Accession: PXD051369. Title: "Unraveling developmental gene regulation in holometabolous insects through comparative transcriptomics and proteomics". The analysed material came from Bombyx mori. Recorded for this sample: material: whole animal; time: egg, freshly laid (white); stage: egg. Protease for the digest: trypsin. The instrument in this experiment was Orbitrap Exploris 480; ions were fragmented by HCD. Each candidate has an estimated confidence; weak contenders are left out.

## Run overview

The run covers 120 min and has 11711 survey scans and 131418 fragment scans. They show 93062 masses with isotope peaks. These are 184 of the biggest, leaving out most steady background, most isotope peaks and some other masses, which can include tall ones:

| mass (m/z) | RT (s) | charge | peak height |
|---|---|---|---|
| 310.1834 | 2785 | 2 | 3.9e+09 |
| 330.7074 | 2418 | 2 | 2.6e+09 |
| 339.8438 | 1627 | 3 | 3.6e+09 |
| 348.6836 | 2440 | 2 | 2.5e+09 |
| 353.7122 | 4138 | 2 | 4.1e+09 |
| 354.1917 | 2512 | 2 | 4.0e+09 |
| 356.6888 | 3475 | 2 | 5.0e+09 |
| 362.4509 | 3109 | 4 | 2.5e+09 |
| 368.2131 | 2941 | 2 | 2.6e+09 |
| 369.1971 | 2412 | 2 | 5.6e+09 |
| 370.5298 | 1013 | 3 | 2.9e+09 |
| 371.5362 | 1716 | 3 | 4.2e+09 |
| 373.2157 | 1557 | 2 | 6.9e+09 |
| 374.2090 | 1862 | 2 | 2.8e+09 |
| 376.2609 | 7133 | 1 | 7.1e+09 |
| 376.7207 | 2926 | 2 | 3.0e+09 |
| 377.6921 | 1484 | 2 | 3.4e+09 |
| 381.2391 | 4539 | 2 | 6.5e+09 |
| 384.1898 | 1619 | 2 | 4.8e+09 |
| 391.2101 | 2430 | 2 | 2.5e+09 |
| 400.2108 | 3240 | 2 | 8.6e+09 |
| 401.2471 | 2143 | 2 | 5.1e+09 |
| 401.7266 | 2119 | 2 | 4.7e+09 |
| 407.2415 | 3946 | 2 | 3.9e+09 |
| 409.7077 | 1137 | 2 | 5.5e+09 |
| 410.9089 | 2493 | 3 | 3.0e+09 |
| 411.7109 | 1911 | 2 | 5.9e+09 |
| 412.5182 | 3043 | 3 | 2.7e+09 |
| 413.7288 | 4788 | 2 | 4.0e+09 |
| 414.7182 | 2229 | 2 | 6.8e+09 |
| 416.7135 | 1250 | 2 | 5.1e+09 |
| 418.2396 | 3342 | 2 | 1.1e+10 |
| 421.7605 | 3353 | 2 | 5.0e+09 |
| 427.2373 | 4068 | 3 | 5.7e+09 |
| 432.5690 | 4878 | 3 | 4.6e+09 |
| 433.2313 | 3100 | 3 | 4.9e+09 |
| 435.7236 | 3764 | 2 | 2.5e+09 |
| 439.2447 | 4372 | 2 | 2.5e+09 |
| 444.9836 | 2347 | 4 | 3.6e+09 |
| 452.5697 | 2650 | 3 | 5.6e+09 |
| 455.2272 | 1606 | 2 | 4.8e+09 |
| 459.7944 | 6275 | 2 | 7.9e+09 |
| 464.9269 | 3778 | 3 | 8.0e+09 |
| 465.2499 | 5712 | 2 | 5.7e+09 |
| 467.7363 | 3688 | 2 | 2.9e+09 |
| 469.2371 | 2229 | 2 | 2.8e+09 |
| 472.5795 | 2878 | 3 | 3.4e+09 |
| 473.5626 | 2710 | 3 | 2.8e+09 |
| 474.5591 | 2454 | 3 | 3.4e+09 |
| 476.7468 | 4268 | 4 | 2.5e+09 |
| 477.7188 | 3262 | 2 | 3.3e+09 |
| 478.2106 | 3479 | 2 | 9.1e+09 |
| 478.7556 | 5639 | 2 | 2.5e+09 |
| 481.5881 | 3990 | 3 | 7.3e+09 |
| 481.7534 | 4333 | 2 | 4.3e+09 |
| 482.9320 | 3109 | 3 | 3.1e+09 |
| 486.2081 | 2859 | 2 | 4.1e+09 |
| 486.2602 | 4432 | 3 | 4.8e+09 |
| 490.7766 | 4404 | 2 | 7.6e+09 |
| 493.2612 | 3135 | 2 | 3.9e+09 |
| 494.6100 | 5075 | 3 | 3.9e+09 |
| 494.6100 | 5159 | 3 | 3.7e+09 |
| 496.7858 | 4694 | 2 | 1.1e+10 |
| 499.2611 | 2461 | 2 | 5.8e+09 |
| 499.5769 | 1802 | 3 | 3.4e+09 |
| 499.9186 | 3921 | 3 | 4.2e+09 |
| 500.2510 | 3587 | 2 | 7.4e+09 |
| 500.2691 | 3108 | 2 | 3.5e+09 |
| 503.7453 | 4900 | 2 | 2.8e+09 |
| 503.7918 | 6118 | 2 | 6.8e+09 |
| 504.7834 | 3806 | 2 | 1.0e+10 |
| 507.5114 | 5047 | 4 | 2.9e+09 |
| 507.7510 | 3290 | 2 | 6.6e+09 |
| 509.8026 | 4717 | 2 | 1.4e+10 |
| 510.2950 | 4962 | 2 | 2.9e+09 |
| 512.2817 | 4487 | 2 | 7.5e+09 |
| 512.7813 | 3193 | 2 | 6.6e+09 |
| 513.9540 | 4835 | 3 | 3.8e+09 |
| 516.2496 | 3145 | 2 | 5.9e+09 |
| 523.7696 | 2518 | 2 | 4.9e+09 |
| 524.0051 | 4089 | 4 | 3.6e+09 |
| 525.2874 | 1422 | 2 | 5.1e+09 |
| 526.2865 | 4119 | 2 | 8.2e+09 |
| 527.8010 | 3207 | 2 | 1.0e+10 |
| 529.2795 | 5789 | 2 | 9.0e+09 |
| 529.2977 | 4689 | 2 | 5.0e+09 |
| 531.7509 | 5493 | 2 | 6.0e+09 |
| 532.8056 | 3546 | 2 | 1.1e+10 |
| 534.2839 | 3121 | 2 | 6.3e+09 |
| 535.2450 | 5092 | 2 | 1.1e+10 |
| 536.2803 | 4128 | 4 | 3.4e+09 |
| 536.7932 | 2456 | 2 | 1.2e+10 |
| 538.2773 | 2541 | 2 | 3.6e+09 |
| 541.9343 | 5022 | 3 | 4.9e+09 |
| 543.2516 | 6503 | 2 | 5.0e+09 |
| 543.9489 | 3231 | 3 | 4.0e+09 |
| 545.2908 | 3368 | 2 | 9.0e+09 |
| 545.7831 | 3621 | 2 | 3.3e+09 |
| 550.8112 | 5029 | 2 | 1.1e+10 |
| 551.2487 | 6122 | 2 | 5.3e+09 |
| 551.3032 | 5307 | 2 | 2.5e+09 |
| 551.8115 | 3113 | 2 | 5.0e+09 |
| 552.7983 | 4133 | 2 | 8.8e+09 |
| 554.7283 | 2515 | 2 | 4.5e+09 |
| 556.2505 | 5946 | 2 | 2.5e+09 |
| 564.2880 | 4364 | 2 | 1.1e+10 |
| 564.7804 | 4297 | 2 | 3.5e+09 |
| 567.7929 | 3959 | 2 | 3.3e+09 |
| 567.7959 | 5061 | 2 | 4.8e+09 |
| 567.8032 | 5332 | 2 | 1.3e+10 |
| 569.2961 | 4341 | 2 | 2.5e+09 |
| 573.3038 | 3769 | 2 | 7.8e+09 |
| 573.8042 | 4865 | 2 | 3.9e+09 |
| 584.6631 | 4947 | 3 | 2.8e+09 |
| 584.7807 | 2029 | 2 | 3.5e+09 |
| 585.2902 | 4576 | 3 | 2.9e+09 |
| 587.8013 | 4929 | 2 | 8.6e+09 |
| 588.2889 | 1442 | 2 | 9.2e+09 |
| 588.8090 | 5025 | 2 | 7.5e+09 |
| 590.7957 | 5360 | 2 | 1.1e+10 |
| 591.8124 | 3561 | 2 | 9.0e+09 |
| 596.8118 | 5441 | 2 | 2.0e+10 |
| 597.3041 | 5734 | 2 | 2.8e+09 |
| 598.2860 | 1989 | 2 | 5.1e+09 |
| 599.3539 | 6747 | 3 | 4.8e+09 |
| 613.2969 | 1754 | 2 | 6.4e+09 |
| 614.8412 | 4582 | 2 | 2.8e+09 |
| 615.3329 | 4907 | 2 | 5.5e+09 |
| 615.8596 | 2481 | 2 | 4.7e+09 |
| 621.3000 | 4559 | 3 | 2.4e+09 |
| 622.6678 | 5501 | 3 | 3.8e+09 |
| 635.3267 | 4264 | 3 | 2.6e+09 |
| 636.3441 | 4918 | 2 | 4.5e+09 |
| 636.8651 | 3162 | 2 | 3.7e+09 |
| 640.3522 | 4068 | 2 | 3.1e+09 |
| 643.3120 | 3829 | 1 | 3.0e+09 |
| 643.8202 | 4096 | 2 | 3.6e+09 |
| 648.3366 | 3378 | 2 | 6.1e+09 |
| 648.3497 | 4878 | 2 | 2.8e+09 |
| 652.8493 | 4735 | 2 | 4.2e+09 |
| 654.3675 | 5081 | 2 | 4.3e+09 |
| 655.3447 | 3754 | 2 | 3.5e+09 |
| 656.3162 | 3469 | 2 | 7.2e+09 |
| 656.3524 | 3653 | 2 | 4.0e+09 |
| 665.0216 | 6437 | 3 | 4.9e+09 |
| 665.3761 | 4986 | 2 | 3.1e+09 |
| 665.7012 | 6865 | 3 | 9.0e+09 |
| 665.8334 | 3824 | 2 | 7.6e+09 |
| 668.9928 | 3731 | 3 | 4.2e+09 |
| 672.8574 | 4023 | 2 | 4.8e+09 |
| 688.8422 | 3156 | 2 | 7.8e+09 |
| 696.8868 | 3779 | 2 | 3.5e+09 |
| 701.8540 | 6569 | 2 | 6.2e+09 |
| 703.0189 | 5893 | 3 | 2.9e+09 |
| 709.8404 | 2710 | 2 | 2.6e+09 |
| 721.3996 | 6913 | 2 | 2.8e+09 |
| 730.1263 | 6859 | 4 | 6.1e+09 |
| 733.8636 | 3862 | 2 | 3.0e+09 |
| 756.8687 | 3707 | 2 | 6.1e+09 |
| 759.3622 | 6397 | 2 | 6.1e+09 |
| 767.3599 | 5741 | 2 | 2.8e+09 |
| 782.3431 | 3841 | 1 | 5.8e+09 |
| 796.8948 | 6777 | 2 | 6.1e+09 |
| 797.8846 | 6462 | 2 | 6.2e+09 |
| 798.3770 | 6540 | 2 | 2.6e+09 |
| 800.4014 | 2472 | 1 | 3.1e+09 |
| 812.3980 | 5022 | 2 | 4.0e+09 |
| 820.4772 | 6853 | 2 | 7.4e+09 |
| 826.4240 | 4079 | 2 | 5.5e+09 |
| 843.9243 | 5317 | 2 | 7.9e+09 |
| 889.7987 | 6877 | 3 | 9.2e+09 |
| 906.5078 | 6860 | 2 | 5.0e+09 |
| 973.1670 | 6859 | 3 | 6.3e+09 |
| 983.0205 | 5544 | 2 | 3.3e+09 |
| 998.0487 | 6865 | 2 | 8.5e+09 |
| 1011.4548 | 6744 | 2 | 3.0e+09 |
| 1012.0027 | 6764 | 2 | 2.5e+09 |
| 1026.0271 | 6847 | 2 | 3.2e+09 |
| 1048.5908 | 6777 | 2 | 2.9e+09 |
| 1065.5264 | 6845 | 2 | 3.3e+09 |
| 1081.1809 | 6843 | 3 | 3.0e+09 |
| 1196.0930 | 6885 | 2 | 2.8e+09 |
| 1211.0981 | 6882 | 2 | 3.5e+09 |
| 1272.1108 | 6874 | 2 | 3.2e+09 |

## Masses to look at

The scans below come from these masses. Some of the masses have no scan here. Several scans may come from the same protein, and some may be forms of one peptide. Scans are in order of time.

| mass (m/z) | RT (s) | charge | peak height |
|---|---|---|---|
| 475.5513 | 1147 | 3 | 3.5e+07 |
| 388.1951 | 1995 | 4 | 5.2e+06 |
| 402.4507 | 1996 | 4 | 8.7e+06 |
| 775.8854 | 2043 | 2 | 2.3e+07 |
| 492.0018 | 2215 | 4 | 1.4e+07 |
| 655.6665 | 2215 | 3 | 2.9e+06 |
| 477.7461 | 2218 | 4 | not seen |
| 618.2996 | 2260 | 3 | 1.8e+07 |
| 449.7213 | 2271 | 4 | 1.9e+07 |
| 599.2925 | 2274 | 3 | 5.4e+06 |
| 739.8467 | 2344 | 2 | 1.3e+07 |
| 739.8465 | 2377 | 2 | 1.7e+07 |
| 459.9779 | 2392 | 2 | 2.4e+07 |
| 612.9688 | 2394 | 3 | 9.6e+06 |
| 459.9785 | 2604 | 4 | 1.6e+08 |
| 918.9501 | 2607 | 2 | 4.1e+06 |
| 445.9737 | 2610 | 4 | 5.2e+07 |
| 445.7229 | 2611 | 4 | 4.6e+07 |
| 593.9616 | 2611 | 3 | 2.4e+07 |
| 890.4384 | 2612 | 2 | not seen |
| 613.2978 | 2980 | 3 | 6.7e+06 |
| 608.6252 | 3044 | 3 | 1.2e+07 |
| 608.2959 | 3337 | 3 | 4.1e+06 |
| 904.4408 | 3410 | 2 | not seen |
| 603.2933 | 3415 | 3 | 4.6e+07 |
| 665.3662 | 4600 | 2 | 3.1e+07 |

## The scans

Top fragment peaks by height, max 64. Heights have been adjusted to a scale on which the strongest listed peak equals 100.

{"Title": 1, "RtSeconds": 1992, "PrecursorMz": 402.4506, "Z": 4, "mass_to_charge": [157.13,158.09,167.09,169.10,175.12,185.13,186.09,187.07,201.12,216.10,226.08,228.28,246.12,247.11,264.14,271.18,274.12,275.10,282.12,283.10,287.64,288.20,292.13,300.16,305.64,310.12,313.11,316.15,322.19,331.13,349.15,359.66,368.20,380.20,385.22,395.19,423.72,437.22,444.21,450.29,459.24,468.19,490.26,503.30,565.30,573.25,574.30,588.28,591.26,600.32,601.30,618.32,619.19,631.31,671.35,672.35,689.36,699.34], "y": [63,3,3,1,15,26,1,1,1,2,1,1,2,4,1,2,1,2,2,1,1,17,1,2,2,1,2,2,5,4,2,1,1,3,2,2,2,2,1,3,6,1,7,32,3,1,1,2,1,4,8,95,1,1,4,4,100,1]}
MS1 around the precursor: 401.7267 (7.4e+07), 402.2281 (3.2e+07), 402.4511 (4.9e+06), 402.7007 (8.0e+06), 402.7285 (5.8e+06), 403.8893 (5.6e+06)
Rank 1: QYGQNVASH[+57.0215]DFRK (confidence 35%)
Protein: Egg-specific protein (693022, Q17219), if the peptide is right
Annotated peaks: {"450.29": "y3", "380.20": "y5^2+", "423.72": "y6^2+", "459.24": "y7^2+", "292.13": "b2", "349.15": "b3", "591.26": "b5", "274.12": "b2-18", "275.10": "b2-17", "573.25": "b5-18", "264.14": "a2"}

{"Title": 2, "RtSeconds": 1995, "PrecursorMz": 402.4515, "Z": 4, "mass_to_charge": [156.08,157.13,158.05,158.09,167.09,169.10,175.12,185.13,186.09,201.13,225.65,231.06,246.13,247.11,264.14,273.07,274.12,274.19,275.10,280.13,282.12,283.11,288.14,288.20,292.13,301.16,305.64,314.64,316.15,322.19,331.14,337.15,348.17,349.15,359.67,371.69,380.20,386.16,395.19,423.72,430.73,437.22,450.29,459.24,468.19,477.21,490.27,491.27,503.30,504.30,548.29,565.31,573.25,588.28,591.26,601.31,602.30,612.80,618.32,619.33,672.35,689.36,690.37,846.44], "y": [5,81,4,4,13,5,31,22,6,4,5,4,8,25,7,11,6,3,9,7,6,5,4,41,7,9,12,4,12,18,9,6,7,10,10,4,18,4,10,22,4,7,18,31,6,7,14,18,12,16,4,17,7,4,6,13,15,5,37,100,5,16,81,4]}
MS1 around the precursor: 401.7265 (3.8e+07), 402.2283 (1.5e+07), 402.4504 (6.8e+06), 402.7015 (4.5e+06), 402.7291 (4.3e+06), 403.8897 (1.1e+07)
Rank 1: QYGQNVASH[+57.0215]DFRK (confidence 75%)
Protein: Egg-specific protein (693022, Q17219), if the peptide is right
Annotated peaks: {"450.29": "y3", "225.65": "y3^2+", "565.31": "y4", "380.20": "y5^2+", "846.44": "y6", "423.72": "y6^2+", "459.24": "y7^2+", "292.13": "b2", "349.15": "b3", "477.21": "b4", "591.26": "b5", "548.29": "y4-17", "371.69": "y5-17^2+", "274.12": "b2-18", "275.10": "b2-17", "331.14": "b3-18", "573.25": "b5-18", "264.14": "a2", "468.19": "internal ASH[+57.0215]D"}

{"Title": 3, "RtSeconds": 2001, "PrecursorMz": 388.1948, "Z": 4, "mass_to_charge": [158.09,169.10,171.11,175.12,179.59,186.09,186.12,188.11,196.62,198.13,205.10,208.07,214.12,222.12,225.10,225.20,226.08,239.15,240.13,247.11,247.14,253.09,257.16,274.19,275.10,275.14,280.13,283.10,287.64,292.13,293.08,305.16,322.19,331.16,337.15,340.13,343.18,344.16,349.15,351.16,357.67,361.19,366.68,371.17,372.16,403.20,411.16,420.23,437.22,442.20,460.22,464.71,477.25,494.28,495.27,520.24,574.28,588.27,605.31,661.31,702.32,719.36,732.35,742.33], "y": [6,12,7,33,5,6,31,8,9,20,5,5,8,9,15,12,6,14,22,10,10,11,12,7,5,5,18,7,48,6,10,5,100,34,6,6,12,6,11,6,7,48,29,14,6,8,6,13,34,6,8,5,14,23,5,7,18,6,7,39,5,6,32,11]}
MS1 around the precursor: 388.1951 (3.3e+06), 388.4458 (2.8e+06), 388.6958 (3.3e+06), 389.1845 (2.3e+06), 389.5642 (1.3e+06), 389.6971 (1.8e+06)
Rank 1: KQYGQNVASHDFR (confidence 99%)
Protein: Egg-specific protein (693022, Q17219)
Annotated peaks: {"175.12": "y1", "322.19": "y2", "437.22": "y3", "574.28": "y4", "287.64": "y4^2+", "661.31": "y5", "331.16": "y5^2+", "732.35": "y6", "366.68": "y6^2+", "257.16": "b2", "420.23": "b3", "477.25": "b4", "605.31": "b5", "719.36": "b6", "158.09": "y1-17", "305.16": "y2-17", "357.67": "y6-18^2+", "239.15": "b2-18", "240.13": "b2-17", "403.20": "b3-17", "460.22": "b4-17", "702.32": "b6-17", "171.11": "internal VA", "186.09": "internal GQ", "186.12": "internal NV-28", "214.12": "internal NV", "225.10": "internal SH", "253.09": "internal HD", "340.13": "internal SHD", "349.15": "internal QYG", "411.16": "internal ASHD"}

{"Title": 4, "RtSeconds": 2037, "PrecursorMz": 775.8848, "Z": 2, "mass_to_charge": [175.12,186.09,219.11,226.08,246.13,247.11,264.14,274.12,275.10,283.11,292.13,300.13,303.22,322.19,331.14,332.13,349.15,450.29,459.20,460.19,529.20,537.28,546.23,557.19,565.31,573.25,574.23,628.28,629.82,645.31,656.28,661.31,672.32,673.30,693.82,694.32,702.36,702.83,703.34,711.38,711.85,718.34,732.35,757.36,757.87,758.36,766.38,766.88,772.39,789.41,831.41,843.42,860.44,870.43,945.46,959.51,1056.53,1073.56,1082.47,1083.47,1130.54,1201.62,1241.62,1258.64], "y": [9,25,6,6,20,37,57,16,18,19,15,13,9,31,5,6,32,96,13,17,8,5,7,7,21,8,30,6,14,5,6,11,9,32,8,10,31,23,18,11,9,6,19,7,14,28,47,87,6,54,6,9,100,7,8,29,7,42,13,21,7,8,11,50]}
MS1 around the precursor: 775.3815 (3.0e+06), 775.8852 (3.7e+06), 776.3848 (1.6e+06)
Rank 1: QYGQNVASHDFRK selected as M+1 (confidence 99%)
Protein: Egg-specific protein (693022, Q17219)
Annotated peaks: {"303.22": "y2", "450.29": "y3", "565.31": "y4", "789.41": "y6", "860.44": "y7", "959.51": "y8", "1073.56": "y9", "537.28": "y9^2+", "1201.62": "y10", "1258.64": "y11", "629.82": "y11^2+", "292.13": "b2", "349.15": "b3", "843.42": "y7-17", "1056.53": "y9-17", "1241.62": "y11-17", "274.12": "b2-18", "275.10": "b2-17", "331.14": "b3-18", "332.13": "b3-17", "459.20": "b4-18", "460.19": "b4-17", "573.25": "b5-18", "574.23": "b5-17", "672.32": "b6-18", "673.30": "b6-17", "1082.47": "b10-18", "1083.47": "b10-17", "693.82": "b12-17^2+", "264.14": "a2", "766.38": "p-18^2+", "766.88": "p-17^2+", "186.09": "internal GQ", "300.13": "internal GQN", "694.32": "b12-17^2+ isotope"}

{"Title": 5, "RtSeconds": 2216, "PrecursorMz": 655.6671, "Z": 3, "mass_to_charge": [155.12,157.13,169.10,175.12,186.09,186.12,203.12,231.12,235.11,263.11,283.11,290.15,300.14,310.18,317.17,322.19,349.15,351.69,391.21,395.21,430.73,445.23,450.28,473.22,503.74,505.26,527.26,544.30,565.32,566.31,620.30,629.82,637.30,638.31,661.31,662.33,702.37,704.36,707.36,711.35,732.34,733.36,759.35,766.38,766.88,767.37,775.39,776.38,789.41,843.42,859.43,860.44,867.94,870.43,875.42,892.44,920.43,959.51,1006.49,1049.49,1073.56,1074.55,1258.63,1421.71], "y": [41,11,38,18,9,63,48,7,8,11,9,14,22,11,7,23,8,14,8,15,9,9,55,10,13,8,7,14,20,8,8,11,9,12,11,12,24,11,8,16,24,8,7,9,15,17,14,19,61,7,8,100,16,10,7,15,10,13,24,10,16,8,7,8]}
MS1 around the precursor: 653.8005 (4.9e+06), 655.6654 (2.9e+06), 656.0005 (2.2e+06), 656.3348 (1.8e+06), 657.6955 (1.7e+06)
Rank 1: VMK[+57.0215]QYGQNVASHDFRK (confidence 90%)
Protein: Egg-specific protein (693022, Q17219)
Annotated peaks: {"450.28": "y3", "565.32": "y4", "702.37": "y5", "351.69": "y5^2+", "789.41": "y6", "395.21": "y6^2+", "860.44": "y7", "430.73": "y7^2+", "959.51": "y8", "1073.56": "y9", "1258.63": "y11", "629.82": "y11^2+", "1421.71": "y12", "711.35": "y12^2+", "775.39": "y13^2+", "867.94": "y14^2+", "231.12": "b2", "544.30": "b4", "707.36": "b5", "892.44": "b7", "1006.49": "b8", "503.74": "b8^2+", "843.42": "y7-17", "766.38": "y13-18^2+", "766.88": "y13-17^2+", "859.43": "y14-17^2+", "527.26": "b4-17", "875.42": "b7-17", "203.12": "a2", "186.09": "internal GQ", "235.11": "internal DF-28", "263.11": "internal DF", "317.17": "internal MK[+57.0215]", "349.15": "internal QYG", "445.23": "internal MK[+57.0215]Q"}

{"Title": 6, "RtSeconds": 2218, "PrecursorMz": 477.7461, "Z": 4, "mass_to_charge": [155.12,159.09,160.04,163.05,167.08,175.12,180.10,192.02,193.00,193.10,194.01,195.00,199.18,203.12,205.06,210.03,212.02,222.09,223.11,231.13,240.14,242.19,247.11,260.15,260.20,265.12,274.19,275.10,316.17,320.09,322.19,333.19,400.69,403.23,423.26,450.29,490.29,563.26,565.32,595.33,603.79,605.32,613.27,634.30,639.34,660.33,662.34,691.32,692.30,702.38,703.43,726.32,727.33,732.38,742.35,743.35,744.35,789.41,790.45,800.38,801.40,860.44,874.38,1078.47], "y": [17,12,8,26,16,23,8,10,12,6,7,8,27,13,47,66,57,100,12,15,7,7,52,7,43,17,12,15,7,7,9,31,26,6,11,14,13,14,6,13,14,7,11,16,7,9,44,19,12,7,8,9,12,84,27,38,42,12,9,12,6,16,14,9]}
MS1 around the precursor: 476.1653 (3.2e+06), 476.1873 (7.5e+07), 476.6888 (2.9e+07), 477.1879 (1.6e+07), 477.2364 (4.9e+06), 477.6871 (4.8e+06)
Against scan 5, the neutral mass is about 57.02 Da lighter. The peaks in common include scan 5's y3, y4, y5, y6 and y7.
Rank 1: VMKQYGQNVASHDFRK (confidence 90%)
Protein: Egg-specific protein (693022, Q17219)
Annotated peaks: {"450.29": "y3", "565.32": "y4", "702.38": "y5", "789.41": "y6", "860.44": "y7", "603.79": "b11^2+", "203.12": "a2"}

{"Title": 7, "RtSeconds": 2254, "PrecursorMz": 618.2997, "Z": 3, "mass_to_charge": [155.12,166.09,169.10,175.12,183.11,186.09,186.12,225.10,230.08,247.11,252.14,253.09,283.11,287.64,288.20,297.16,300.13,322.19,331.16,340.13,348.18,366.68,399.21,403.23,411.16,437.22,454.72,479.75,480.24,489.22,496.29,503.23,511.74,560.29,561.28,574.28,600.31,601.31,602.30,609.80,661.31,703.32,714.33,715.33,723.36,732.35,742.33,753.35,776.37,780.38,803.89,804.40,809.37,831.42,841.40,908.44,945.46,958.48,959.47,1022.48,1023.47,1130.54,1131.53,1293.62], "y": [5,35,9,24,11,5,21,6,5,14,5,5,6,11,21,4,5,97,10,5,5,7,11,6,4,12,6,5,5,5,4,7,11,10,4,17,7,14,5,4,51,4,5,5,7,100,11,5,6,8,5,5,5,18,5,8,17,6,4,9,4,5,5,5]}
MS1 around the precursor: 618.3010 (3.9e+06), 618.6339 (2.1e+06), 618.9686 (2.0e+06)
Compared with scan 3, this peptide measures about 303.13 Da heavier. Recurring here: that scan's y2, y3, y4, y4^2+, y5, y5^2+, y6 and y6^2+. Moved by the same mass: that scan's b2 to 560.29 (b4 here), b3 to 723.36 (b5 here), b4 to 780.38 (b6 here), b5 to 908.44 (b7 here), b6 to 1022.48 (b8 here).
Rank 1: VM[+15.9949]K[+57.0215]QYGQNVASHDFR (confidence 75%)
Protein: Egg-specific protein (693022, Q17219), if the peptide is right
Annotated peaks: {"175.12": "y1", "322.19": "y2", "437.22": "y3", "574.28": "y4", "287.64": "y4^2+", "661.31": "y5", "331.16": "y5^2+", "732.35": "y6", "366.68": "y6^2+", "831.42": "y7", "945.46": "y8", "1130.54": "y10", "803.89": "y13^2+", "247.11": "b2", "560.29": "b4", "723.36": "b5", "780.38": "b6", "908.44": "b7", "454.72": "b7^2+", "1022.48": "b8", "511.74": "b8^2+", "715.33": "y6-17", "183.11": "b2-64", "496.29": "b4-64", "958.48": "b8-64", "503.23": "b8-17^2+", "225.10": "internal SH", "253.09": "internal HD", "300.13": "internal GQN", "340.13": "internal SHD", "411.16": "internal ASHD", "804.40": "y13^2+ isotope", "1131.53": "y10 isotope"}

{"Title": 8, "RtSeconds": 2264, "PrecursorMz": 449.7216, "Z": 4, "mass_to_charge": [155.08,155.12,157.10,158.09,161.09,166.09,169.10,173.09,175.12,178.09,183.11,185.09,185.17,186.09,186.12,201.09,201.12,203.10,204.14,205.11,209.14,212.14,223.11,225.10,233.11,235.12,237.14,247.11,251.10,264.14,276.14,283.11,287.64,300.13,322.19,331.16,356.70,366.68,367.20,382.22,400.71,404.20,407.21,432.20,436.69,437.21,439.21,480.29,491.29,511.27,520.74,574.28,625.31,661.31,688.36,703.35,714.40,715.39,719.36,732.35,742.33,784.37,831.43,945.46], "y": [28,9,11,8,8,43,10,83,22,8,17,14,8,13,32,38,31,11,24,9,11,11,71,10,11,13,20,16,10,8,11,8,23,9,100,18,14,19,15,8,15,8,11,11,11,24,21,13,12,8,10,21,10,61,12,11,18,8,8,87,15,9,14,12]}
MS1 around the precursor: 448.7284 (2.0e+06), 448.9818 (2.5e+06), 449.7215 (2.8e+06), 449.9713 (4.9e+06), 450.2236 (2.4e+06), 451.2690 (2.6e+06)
Against scan 3, this peptide measures about 246.11 Da heavier. The peaks in common include that scan's y2, y3, y4, y4^2+, y5, y5^2+, y6 and y6^2+.
Rank 1: VM[+15.9949]KQYGQNVASHDFR (confidence 99%)
Protein: Egg-specific protein (693022, Q17219)
Annotated peaks: {"175.12": "y1", "322.19": "y2", "437.21": "y3", "574.28": "y4", "287.64": "y4^2+", "661.31": "y5", "331.16": "y5^2+", "732.35": "y6", "366.68": "y6^2+", "831.43": "y7", "945.46": "y8", "247.11": "b2", "158.09": "y1-17", "407.21": "y7-18^2+", "183.11": "b2-64", "300.13": "internal GQN", "404.20": "internal M[+15.9949]KQ"}

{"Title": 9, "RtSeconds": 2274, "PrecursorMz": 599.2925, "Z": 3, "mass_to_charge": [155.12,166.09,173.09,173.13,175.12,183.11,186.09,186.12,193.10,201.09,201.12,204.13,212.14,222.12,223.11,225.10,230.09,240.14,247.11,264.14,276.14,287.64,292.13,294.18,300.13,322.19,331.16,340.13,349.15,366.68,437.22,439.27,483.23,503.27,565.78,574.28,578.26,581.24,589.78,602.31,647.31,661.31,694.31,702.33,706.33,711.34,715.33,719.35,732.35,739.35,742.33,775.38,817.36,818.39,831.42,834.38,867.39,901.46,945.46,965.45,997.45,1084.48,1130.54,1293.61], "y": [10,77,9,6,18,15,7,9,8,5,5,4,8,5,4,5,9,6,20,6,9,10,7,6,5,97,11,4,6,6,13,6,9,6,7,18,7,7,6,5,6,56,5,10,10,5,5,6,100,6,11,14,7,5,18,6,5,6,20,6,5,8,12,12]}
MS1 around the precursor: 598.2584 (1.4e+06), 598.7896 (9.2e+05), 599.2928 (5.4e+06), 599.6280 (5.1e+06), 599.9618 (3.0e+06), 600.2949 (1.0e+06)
Same neutral mass as scan 8, in a different charge state and at about the same time. Shared peaks include that scan's y4, y4^2+, y5, y5^2+, y6, y6^2+, y7 and y8.
Rank 1: VM[+15.9949]KQYGQNVASHDFR (confidence 99%)
Protein: Egg-specific protein (693022, Q17219)
Annotated peaks: {"175.12": "y1", "322.19": "y2", "437.22": "y3", "574.28": "y4", "287.64": "y4^2+", "661.31": "y5", "331.16": "y5^2+", "732.35": "y6", "366.68": "y6^2+", "831.42": "y7", "945.46": "y8", "1130.54": "y10", "565.78": "y10^2+", "1293.61": "y11", "647.31": "y11^2+", "711.34": "y12^2+", "775.38": "y13^2+", "247.11": "b2", "503.27": "b4", "965.45": "b8", "483.23": "b8^2+", "715.33": "y6-17", "702.33": "y12-18^2+", "183.11": "b2-64", "439.27": "b4-64", "706.33": "b6-17", "834.38": "b7-17", "901.46": "b8-64", "186.09": "internal GQ", "225.10": "internal SH", "264.14": "internal QY-28", "276.14": "internal M[+15.9949]K", "292.13": "internal QY", "340.13": "internal SHD", "349.15": "internal QYG"}

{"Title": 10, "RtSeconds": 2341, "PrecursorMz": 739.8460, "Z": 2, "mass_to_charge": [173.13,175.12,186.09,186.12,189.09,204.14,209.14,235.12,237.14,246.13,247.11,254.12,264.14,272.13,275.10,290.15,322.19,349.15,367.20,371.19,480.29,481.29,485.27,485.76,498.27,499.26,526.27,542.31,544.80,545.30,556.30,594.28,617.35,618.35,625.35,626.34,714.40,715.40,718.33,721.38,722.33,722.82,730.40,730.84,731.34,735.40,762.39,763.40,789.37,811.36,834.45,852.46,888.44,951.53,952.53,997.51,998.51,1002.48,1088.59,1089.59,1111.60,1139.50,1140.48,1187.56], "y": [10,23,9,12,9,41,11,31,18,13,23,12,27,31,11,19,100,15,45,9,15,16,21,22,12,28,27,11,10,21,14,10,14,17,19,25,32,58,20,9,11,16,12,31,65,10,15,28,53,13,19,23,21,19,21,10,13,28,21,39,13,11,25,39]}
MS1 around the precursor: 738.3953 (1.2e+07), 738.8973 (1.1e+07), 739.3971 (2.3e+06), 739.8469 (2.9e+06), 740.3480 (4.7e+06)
Against scan 3, this peptide measures about 71.07 Da lighter. Recurring here: scan 3's y1 and y2. Moved by the same mass: scan 3's b3 to 349.15.
Rank 1: QYGQNVASH[+57.0215]DFR (confidence 60%); alternatively QYGQNVASHD[+57.0215]FR (confidence 10%)
These differ only in where the modification sits.
Protein: Egg-specific protein (693022, Q17219), if the peptide is right
Annotated peaks, assuming the first: {"175.12": "y1", "322.19": "y2", "718.33": "y5", "789.37": "y6", "888.44": "y7", "1002.48": "y8", "1187.56": "y10", "594.28": "y10^2+", "349.15": "b3", "275.10": "b2-17", "1139.50": "b10-18", "1140.48": "b10-17", "264.14": "a2", "730.84": "p-18^2+", "731.34": "p-17^2+"}

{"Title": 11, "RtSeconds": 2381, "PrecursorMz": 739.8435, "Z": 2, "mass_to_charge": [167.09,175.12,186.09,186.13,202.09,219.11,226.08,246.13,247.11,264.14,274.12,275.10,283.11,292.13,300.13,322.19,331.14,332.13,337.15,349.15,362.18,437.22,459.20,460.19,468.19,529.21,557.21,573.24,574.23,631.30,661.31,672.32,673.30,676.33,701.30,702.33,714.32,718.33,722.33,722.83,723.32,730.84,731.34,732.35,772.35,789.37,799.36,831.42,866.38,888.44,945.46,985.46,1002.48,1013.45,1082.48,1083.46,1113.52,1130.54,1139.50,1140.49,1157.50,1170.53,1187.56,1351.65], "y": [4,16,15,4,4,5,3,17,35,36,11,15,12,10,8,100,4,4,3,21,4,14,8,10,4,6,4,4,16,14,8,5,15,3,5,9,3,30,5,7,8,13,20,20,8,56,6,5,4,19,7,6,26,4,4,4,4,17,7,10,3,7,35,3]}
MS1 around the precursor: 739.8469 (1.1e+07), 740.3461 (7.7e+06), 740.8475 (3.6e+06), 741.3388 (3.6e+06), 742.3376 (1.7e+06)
Compared with scan 3, this peptide measures about 71.08 Da lighter. Shared peaks include scan 3's y1, y2 and y3. Moved by the same mass: scan 3's b3 to 349.15.
Rank 1: QYGQNVASH[+57.0215]DFR (confidence 75%)
Protein: Egg-specific protein (693022, Q17219), if the peptide is right
Annotated peaks: {"175.12": "y1", "322.19": "y2", "437.22": "y3", "631.30": "y4", "718.33": "y5", "789.37": "y6", "888.44": "y7", "1002.48": "y8", "1130.54": "y9", "1187.56": "y10", "292.13": "b2", "349.15": "b3", "1157.50": "b10", "701.30": "y5-17", "772.35": "y6-17", "985.46": "y8-17", "1113.52": "y9-17", "1170.53": "y10-17", "274.12": "b2-18", "275.10": "b2-17", "331.14": "b3-18", "332.13": "b3-17", "459.20": "b4-18", "460.19": "b4-17", "573.24": "b5-18", "574.23": "b5-17", "672.32": "b6-18", "673.30": "b6-17", "1139.50": "b10-18", "1140.49": "b10-17", "264.14": "a2", "730.84": "p-18^2+", "731.34": "p-17^2+", "186.09": "internal GQ", "300.13": "internal GQN", "468.19": "internal ASH[+57.0215]D"}

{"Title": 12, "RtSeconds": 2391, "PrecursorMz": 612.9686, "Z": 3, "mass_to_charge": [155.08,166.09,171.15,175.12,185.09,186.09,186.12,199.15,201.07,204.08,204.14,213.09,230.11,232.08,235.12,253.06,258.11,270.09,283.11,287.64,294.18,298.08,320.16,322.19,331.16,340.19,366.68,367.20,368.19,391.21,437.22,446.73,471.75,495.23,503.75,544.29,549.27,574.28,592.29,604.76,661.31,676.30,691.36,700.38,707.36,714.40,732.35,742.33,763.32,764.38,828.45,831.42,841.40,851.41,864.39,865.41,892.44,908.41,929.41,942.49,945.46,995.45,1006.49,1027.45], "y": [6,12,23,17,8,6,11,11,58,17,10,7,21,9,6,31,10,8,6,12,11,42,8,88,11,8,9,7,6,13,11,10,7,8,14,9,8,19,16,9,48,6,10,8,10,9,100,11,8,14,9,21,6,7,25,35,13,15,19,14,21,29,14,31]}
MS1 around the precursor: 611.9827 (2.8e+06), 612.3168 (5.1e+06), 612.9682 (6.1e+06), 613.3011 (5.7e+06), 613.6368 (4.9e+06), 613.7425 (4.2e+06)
Rank 1: VMK[+57.0215]QYGQNVASHDFR (confidence 50%); alternatively [+57.0215]-VMKQYGQNVASHDFR (confidence 20%)
These differ only in where the modification sits.
Protein: Egg-specific protein (693022, Q17219), if the peptide is right
Annotated peaks, assuming the first: {"175.12": "y1", "322.19": "y2", "437.22": "y3", "574.28": "y4", "287.64": "y4^2+", "661.31": "y5", "331.16": "y5^2+", "732.35": "y6", "366.68": "y6^2+", "831.42": "y7", "945.46": "y8", "544.29": "b4", "707.36": "b5", "764.38": "b6", "892.44": "b7", "446.73": "b7^2+", "1006.49": "b8", "503.75": "b8^2+", "495.23": "b8-17^2+", "186.09": "internal GQ"}

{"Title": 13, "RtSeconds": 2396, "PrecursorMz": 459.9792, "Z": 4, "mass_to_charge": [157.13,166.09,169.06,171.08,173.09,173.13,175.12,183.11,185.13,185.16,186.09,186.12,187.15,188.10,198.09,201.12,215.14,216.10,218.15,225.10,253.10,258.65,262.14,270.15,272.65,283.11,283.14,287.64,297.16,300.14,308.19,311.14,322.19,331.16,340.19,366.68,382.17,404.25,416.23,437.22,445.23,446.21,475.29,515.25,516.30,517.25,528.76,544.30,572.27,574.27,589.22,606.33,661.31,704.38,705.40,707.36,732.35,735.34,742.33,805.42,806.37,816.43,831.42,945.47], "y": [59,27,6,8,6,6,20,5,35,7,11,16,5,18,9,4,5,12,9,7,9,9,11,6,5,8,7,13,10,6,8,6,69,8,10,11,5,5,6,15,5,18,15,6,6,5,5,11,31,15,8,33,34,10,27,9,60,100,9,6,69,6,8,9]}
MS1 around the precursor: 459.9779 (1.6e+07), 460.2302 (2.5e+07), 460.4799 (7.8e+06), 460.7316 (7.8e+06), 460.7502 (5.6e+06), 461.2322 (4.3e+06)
Rank 1: VMK[+57.0215]QYGQNVASHDFR (confidence 40%); alternatively [+57.0215]-VMKQYGQNVASHDFR (confidence 30%)
These differ only in where the modification sits.
Protein: Egg-specific protein (693022, Q17219), if the peptide is right
Annotated peaks, assuming the first: {"175.12": "y1", "322.19": "y2", "437.22": "y3", "574.27": "y4", "287.64": "y4^2+", "661.31": "y5", "331.16": "y5^2+", "732.35": "y6", "366.68": "y6^2+", "831.42": "y7", "945.47": "y8", "544.30": "b4", "272.65": "b4^2+", "707.36": "b5", "528.76": "y9-17^2+", "516.30": "a4", "300.14": "internal GQN", "445.23": "internal MK[+57.0215]Q"}

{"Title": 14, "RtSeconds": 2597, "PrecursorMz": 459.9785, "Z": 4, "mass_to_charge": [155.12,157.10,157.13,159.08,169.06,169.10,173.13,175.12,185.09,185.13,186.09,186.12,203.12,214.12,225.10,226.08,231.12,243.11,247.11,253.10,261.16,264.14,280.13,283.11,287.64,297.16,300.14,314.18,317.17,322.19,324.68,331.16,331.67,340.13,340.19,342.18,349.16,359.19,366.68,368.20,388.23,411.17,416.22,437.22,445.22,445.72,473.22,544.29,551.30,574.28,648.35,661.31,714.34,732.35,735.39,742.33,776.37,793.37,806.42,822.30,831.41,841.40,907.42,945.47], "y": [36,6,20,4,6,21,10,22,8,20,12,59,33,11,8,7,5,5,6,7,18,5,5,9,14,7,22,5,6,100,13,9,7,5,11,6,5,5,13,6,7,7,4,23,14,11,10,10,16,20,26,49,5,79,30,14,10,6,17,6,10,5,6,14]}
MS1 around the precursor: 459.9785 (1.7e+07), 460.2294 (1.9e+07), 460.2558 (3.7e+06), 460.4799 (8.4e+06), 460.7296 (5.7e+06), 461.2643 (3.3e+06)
Against scan 8, this peptide measures about 41.03 Da heavier. Recurring here: that scan's y3, y4, y4^2+, y5, y5^2+, y6, y6^2+ and y8.
Rank 1: VMK[+57.0215]QYGQNVASHDFR (confidence 50%); alternatively [+57.0215]-VMKQYGQNVASHDFR (confidence 20%)
These differ only in where the modification sits.
Protein: Egg-specific protein (693022, Q17219), if the peptide is right
Annotated peaks, assuming the first: {"175.12": "y1", "322.19": "y2", "437.22": "y3", "574.28": "y4", "287.64": "y4^2+", "661.31": "y5", "331.16": "y5^2+", "732.35": "y6", "366.68": "y6^2+", "831.41": "y7", "945.47": "y8", "231.12": "b2", "544.29": "b4", "714.34": "y6-18", "264.14": "b4-17^2+", "203.12": "a2", "159.08": "internal AS", "186.12": "internal NV-28", "214.12": "internal NV", "225.10": "internal SH", "243.11": "internal QN", "253.10": "internal HD", "314.18": "internal K[+57.0215]Q", "317.17": "internal MK[+57.0215]", "340.13": "internal SHD", "342.18": "internal QNV", "445.22": "internal MK[+57.0215]Q"}

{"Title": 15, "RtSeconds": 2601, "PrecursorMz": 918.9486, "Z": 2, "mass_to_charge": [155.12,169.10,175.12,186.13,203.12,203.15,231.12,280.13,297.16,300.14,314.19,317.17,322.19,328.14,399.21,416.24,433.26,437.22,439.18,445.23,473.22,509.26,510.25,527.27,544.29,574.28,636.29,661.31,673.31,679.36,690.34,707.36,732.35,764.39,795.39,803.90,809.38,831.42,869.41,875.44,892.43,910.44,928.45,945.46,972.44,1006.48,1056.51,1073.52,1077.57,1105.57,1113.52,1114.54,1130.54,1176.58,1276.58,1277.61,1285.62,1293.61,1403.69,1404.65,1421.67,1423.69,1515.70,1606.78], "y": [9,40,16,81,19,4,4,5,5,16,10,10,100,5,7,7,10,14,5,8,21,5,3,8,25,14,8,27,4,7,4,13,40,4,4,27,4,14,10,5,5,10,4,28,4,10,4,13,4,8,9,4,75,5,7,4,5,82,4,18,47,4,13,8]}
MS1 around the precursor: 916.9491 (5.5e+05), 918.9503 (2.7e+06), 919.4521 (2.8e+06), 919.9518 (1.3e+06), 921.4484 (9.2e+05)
Relative to scan 8, this peptide measures about 41.03 Da heavier. Shared peaks include scan 8's y1, y2, y3, y4, y5, y6, y7 and y8.
Rank 1: VMK[+57.0215]QYGQNVASHDFR (confidence 90%)
Protein: Egg-specific protein (693022, Q17219)
Annotated peaks: {"175.12": "y1", "322.19": "y2", "437.22": "y3", "574.28": "y4", "661.31": "y5", "732.35": "y6", "831.42": "y7", "945.46": "y8", "1073.52": "y9", "1130.54": "y10", "1293.61": "y11", "1421.67": "y12", "1606.78": "y13", "803.90": "y13^2+", "869.41": "y14^2+", "231.12": "b2", "416.24": "b3", "544.29": "b4", "707.36": "b5", "764.39": "b6", "892.43": "b7", "1006.48": "b8", "1105.57": "b9", "1176.58": "b10", "1515.70": "b13", "1113.52": "y10-17", "1276.58": "y11-17", "1404.65": "y12-17", "795.39": "y13-17^2+", "399.21": "b3-17", "527.27": "b4-17", "690.34": "b5-17", "203.12": "a2", "679.36": "a5", "910.44": "p-17^2+", "314.19": "internal K[+57.0215]Q", "317.17": "internal MK[+57.0215]", "445.23": "internal MK[+57.0215]Q"}

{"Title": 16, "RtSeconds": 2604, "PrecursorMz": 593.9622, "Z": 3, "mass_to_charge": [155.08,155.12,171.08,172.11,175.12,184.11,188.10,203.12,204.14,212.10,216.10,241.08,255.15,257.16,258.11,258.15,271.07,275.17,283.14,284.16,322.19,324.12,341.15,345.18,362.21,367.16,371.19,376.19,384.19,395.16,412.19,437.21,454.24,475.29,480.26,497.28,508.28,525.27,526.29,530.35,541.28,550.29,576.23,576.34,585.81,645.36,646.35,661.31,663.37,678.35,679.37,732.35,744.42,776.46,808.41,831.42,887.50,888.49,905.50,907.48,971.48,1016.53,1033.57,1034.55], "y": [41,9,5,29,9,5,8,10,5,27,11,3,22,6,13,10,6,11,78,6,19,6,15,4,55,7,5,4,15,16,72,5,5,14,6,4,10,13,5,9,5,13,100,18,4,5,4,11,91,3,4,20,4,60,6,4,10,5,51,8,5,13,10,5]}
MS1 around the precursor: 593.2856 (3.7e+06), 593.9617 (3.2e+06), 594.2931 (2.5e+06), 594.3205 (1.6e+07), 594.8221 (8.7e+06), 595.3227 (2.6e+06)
Relative to scan 15, the neutral mass is about 57.02 Da lighter. The peaks in common include scan 15's y1, y2, y5, y6 and y7.
Rank 1: VMKQYGQNVASHDFR (confidence 90%)
Protein: Egg-specific protein (693022, Q17219)
Annotated peaks: {"175.12": "y1", "322.19": "y2", "661.31": "y5", "732.35": "y6", "831.42": "y7", "345.18": "b6-18^2+", "203.12": "a2"}

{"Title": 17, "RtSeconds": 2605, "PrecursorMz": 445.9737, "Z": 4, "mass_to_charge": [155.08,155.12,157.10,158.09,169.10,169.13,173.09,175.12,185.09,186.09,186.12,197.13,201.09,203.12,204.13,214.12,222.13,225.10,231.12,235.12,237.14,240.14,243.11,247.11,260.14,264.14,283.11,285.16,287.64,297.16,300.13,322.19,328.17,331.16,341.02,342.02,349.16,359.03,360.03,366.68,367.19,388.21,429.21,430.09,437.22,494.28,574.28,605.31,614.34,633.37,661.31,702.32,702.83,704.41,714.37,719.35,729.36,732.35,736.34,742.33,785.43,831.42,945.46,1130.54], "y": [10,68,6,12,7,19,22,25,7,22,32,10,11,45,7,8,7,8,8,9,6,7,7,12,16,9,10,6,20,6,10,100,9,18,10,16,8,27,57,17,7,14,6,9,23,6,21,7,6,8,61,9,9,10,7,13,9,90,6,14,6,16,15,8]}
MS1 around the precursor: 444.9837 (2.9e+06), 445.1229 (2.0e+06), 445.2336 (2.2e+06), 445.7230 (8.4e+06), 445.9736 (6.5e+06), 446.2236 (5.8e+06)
Rank 1: VMKQYGQNVASHDFR selected as M+1 (confidence 99%)
Protein: Egg-specific protein (693022, Q17219)
Annotated peaks: {"175.12": "y1", "322.19": "y2", "437.22": "y3", "574.28": "y4", "287.64": "y4^2+", "661.31": "y5", "331.16": "y5^2+", "732.35": "y6", "366.68": "y6^2+", "831.42": "y7", "945.46": "y8", "1130.54": "y10", "231.12": "b2", "158.09": "y1-17", "702.83": "y12-17^2+", "203.12": "a2", "186.09": "internal GQ", "186.12": "internal NV-28", "214.12": "internal NV", "225.10": "internal SH", "260.14": "internal MK", "285.16": "internal NVA", "300.13": "internal GQN", "349.16": "internal QYG", "388.21": "internal MKQ"}

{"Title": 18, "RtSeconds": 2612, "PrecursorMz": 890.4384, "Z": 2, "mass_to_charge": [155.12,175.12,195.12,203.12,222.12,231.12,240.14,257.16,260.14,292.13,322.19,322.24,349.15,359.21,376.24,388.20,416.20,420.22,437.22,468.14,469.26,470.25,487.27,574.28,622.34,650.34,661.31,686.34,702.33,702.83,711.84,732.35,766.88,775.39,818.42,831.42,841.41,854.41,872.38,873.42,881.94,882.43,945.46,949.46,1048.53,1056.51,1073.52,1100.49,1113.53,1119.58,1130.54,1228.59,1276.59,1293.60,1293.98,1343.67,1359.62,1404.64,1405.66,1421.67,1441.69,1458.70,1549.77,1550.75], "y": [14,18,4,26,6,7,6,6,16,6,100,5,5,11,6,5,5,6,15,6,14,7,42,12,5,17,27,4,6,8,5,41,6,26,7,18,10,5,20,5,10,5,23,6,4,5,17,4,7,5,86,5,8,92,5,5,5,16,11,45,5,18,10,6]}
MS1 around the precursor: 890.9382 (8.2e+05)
Same neutral mass as scan 16, in a different charge state and at about the same time. Recurring here: that scan's y1, y2, y5, y6 and y7.
Rank 1: VMKQYGQNVASHDFR (confidence 99%)
Protein: Egg-specific protein (693022, Q17219)
Annotated peaks: {"175.12": "y1", "322.19": "y2", "437.22": "y3", "574.28": "y4", "661.31": "y5", "732.35": "y6", "831.42": "y7", "945.46": "y8", "1073.52": "y9", "1130.54": "y10", "1293.60": "y11", "1421.67": "y12", "1549.77": "y13", "775.39": "y13^2+", "231.12": "b2", "359.21": "b3", "487.27": "b4", "650.34": "b5", "949.46": "b8", "1048.53": "b9", "1119.58": "b10", "1343.67": "b12", "1458.70": "b13", "1056.51": "y9-17", "1113.53": "y10-17", "1276.59": "y11-17", "1404.64": "y12-17", "702.33": "y12-18^2+", "702.83": "y12-17^2+", "766.88": "y13-17^2+", "469.26": "b4-18", "470.25": "b4-17", "1441.69": "b13-17", "203.12": "a2", "622.34": "a5", "881.94": "p-17^2+", "257.16": "internal KQ", "260.14": "internal MK", "292.13": "internal QY", "349.15": "internal QYG", "388.20": "internal MKQ"}

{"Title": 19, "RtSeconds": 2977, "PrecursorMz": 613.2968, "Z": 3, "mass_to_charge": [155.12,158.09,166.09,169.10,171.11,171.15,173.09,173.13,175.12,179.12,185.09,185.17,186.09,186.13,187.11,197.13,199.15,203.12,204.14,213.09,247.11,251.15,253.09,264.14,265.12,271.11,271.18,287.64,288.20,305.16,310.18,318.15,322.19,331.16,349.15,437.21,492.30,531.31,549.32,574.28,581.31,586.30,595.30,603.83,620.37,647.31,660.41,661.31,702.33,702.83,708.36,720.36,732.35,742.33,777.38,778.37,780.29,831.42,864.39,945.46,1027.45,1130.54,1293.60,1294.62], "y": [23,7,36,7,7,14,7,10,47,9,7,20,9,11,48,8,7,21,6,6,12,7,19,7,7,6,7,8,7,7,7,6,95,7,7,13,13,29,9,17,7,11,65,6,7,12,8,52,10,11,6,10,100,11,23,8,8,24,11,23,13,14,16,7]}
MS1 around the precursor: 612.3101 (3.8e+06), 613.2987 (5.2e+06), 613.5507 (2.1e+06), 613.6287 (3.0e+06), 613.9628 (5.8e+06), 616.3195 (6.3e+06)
Relative to scan 8, this peptide measures about 42.01 Da heavier. The peaks in common include scan 8's y3, y4, y4^2+, y5, y5^2+, y6, y7 and y8.
Rank 1: [+42.0106]-VM[+15.9949]KQYGQNVASHDFR (confidence 65%); alternatively VM[+15.9949]K[+42.0106]QYGQNVASHDFR (confidence 25%)
These differ only in where the modification sits.
Protein: Egg-specific protein (693022, Q17219)
Annotated peaks, assuming the first: {"175.12": "y1", "322.19": "y2", "437.21": "y3", "574.28": "y4", "287.64": "y4^2+", "661.31": "y5", "331.16": "y5^2+", "732.35": "y6", "831.42": "y7", "945.46": "y8", "1130.54": "y10", "1293.60": "y11", "647.31": "y11^2+", "158.09": "y1-17", "305.16": "y2-17", "702.33": "y12-18^2+", "702.83": "y12-17^2+", "271.11": "b2-18", "264.14": "b4-18^2+", "171.11": "internal VA", "186.09": "internal GQ", "253.09": "internal HD", "349.15": "internal QYG"}

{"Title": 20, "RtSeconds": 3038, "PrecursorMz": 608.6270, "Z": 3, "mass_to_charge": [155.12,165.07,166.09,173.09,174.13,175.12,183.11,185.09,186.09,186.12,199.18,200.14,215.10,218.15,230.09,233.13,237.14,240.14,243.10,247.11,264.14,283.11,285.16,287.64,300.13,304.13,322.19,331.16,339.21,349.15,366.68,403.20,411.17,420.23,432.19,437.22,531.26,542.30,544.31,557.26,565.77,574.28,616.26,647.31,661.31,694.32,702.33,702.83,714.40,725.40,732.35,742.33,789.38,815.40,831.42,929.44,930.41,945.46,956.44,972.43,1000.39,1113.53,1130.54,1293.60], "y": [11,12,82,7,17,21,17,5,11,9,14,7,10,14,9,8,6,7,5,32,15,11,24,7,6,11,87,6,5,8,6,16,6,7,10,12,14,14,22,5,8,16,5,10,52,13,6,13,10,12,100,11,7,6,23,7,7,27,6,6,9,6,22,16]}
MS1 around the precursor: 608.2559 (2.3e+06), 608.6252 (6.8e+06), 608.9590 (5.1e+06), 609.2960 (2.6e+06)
Compared with scan 8, the neutral mass is about 28.00 Da heavier. Shared peaks include that scan's y4, y4^2+, y5, y5^2+, y6, y6^2+, y7 and y8.
Rank 1: VM[+15.9949]K[+27.9949]QYGQNVASHDFR (confidence 90%)
Protein: Egg-specific protein (693022, Q17219)
Annotated peaks: {"175.12": "y1", "322.19": "y2", "437.22": "y3", "574.28": "y4", "287.64": "y4^2+", "661.31": "y5", "331.16": "y5^2+", "732.35": "y6", "366.68": "y6^2+", "831.42": "y7", "945.46": "y8", "1130.54": "y10", "565.77": "y10^2+", "1293.60": "y11", "647.31": "y11^2+", "789.38": "y13^2+", "247.11": "b2", "403.20": "b3", "531.26": "b4", "694.32": "b5", "557.26": "y4-17", "702.33": "y12-18^2+", "702.83": "y12-17^2+", "183.11": "b2-64", "339.21": "b3-64", "186.09": "internal GQ", "285.16": "internal K[+27.9949]Q", "300.13": "internal GQN", "304.13": "internal M[+15.9949]K[+27.9949]", "349.15": "internal QYG", "432.19": "internal M[+15.9949]K[+27.9949]Q"}

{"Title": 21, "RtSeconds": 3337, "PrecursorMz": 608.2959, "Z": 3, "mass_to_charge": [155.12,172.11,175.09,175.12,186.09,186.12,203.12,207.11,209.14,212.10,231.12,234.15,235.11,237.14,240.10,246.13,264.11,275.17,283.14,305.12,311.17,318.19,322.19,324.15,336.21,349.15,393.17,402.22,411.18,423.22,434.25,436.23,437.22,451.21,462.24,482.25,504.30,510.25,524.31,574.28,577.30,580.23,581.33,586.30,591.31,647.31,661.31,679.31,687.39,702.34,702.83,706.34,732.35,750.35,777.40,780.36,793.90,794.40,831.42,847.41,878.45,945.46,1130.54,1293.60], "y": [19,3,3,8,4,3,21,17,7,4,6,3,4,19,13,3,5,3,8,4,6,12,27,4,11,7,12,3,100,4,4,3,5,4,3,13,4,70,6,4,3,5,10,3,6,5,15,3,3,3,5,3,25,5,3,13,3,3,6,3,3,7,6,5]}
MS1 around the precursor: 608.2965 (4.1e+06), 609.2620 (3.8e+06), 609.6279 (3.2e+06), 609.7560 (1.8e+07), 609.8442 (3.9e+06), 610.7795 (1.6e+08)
Against scan 15, this peptide measures about 14.02 Da lighter. The peaks in common include that scan's y3, y4, y5, y6, y7, y8, y10 and y11. Moved by the same mass: scan 15's b3 to 402.22.
Rank 1: [+43.0058]-VMKQYGQNVASHDFR (confidence 80%); alternatively VMK[+43.0058]QYGQNVASHDFR (confidence 5%)
These differ only in where the modification sits.
Protein: Egg-specific protein (693022, Q17219)
Annotated peaks, assuming the first: {"175.12": "y1", "322.19": "y2", "437.22": "y3", "574.28": "y4", "661.31": "y5", "732.35": "y6", "831.42": "y7", "945.46": "y8", "1130.54": "y10", "1293.60": "y11", "647.31": "y11^2+", "402.22": "b3", "702.34": "y12-18^2+", "702.83": "y12-17^2+", "246.13": "a2", "349.15": "internal QYG"}

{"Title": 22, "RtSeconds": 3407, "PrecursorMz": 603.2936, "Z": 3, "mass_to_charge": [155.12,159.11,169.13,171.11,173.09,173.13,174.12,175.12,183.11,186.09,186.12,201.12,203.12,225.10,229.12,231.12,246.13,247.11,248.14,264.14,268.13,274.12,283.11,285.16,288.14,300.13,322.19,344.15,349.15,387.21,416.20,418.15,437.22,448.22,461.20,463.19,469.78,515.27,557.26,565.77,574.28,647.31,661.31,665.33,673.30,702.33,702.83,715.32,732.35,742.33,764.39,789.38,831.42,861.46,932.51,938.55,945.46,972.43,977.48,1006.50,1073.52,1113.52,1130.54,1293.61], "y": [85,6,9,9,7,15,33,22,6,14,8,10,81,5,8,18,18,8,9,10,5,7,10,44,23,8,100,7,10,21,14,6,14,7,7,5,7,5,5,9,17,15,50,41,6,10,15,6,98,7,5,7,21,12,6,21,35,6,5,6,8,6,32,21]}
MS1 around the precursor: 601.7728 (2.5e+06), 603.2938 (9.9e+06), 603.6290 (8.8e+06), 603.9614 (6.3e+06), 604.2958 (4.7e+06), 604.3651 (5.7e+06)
Relative to scan 20, the neutral mass is about 16.00 Da lighter. The peaks in common include that scan's y6, y7, y8, y10, y10^2+, y11, y11^2+ and y13^2+. Shifted by that mass: that scan's b2 to 231.12, b3 to 387.21, b4 to 515.27.
Rank 1: VMK[+27.9949]QYGQNVASHDFR (confidence 90%)
Protein: Egg-specific protein (693022, Q17219)
Annotated peaks: {"175.12": "y1", "322.19": "y2", "437.22": "y3", "574.28": "y4", "661.31": "y5", "732.35": "y6", "831.42": "y7", "945.46": "y8", "1073.52": "y9", "1130.54": "y10", "565.77": "y10^2+", "1293.61": "y11", "647.31": "y11^2+", "789.38": "y13^2+", "231.12": "b2", "387.21": "b3", "515.27": "b4", "715.32": "y6-17", "1113.52": "y10-17", "557.26": "y10-17^2+", "702.33": "y12-18^2+", "702.83": "y12-17^2+", "203.12": "a2", "171.11": "internal VA", "186.09": "internal GQ", "225.10": "internal SH", "285.16": "internal K[+27.9949]Q", "288.14": "internal MK[+27.9949]", "300.13": "internal GQN", "349.15": "internal QYG", "416.20": "internal MK[+27.9949]Q", "448.22": "internal K[+27.9949]QY", "463.19": "internal YGQN"}

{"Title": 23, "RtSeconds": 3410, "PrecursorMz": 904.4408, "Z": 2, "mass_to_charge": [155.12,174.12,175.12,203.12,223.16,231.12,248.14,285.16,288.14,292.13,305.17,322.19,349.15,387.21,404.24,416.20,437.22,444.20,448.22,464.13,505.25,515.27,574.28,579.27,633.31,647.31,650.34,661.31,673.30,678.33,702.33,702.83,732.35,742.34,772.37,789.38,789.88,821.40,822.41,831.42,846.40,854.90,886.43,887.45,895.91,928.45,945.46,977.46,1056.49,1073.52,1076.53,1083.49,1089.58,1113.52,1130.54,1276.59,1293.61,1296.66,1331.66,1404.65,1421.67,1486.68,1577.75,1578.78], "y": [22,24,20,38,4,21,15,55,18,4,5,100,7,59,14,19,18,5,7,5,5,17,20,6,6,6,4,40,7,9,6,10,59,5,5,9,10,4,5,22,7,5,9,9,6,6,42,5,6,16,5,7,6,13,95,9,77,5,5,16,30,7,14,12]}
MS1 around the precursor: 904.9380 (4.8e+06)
The same neutral mass as scan 22, in a different charge state and at about the same time. Shared peaks include scan 22's y6, y7, y8, y9, y10, y11, y11^2+ and y13^2+.
Rank 1: VMK[+27.9949]QYGQNVASHDFR (confidence 90%)
Protein: Egg-specific protein (693022, Q17219)
Annotated peaks: {"175.12": "y1", "322.19": "y2", "437.22": "y3", "574.28": "y4", "661.31": "y5", "732.35": "y6", "831.42": "y7", "945.46": "y8", "1073.52": "y9", "1130.54": "y10", "1293.61": "y11", "647.31": "y11^2+", "1421.67": "y12", "1577.75": "y13", "789.38": "y13^2+", "854.90": "y14^2+", "231.12": "b2", "387.21": "b3", "515.27": "b4", "678.33": "b5", "977.46": "b8", "1076.53": "b9", "1486.68": "b13", "305.17": "y2-17", "1056.49": "y9-17", "1113.52": "y10-17", "1276.59": "y11-17", "1404.65": "y12-17", "702.33": "y12-18^2+", "702.83": "y12-17^2+", "203.12": "a2", "650.34": "a5", "285.16": "internal K[+27.9949]Q", "288.14": "internal MK[+27.9949]", "292.13": "internal QY", "349.15": "internal QYG", "416.20": "internal MK[+27.9949]Q", "448.22": "internal K[+27.9949]QY", "505.25": "internal K[+27.9949]QYG", "579.27": "internal MK[+27.9949]QY", "789.88": "y13^2+ isotope"}

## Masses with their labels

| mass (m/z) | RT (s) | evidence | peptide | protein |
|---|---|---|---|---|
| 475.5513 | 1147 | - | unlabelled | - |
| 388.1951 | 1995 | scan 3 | KQYGQNVASHDFR | Egg-specific protein (Q17219) |
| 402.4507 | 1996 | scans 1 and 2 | QYGQNVASH[+57.0215]DFRK (uncertain) | Egg-specific protein (Q17219), if the peptide is right |
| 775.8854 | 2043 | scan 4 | QYGQNVASHDFRK selected as M+1 | Egg-specific protein (Q17219) |
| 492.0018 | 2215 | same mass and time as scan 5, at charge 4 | VMK[+57.0215]QYGQNVASHDFRK | Egg-specific protein (Q17219) |
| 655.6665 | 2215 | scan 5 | VMK[+57.0215]QYGQNVASHDFRK | Egg-specific protein (Q17219) |
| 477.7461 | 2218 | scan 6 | VMKQYGQNVASHDFRK | Egg-specific protein (Q17219) |
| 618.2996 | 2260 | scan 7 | VM[+15.9949]K[+57.0215]QYGQNVASHDFR (uncertain) | Egg-specific protein (Q17219), if the peptide is right |
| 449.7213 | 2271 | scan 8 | VM[+15.9949]KQYGQNVASHDFR | Egg-specific protein (Q17219) |
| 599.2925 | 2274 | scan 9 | VM[+15.9949]KQYGQNVASHDFR | Egg-specific protein (Q17219) |
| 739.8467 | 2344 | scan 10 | QYGQNVASH[+57.0215]DFR (uncertain) | Egg-specific protein (Q17219), if the peptide is right |
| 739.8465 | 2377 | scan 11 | QYGQNVASH[+57.0215]DFR (uncertain) | Egg-specific protein (Q17219), if the peptide is right |
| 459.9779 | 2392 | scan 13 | VMK[+57.0215]QYGQNVASHDFR (only a guess) | Egg-specific protein (Q17219), if the peptide is right |
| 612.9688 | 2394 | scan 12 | VMK[+57.0215]QYGQNVASHDFR (only a guess) | Egg-specific protein (Q17219), if the peptide is right |
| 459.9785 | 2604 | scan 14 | VMK[+57.0215]QYGQNVASHDFR (uncertain) | Egg-specific protein (Q17219), if the peptide is right |
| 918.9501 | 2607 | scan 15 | VMK[+57.0215]QYGQNVASHDFR | Egg-specific protein (Q17219) |
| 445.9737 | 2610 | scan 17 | VMKQYGQNVASHDFR selected as M+1 | Egg-specific protein (Q17219) |
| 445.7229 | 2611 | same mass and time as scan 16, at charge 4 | VMKQYGQNVASHDFR | Egg-specific protein (Q17219) |
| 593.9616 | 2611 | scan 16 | VMKQYGQNVASHDFR | Egg-specific protein (Q17219) |
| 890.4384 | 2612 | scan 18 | VMKQYGQNVASHDFR | Egg-specific protein (Q17219) |
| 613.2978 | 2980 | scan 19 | [+42.0106]-VM[+15.9949]KQYGQNVASHDFR (site uncertain) | Egg-specific protein (Q17219) |
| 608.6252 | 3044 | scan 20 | VM[+15.9949]K[+27.9949]QYGQNVASHDFR | Egg-specific protein (Q17219) |
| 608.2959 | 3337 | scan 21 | [+43.0058]-VMKQYGQNVASHDFR (site uncertain) | Egg-specific protein (Q17219) |
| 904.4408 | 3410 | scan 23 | VMK[+27.9949]QYGQNVASHDFR | Egg-specific protein (Q17219) |
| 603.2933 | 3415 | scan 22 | VMK[+27.9949]QYGQNVASHDFR | Egg-specific protein (Q17219) |
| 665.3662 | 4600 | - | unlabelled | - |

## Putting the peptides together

- Scans 3, 4, 5, 6, 8, 9, 15, 16, 17, 18, 19, 20, 21, 22 and 23: 4 peptides of Egg-specific protein (693022, Q17219). These scans cover residues 450-465 of its 559 residues. Scans 1, 2, 7, 10, 11, 12, 13 and 14 may belong here too.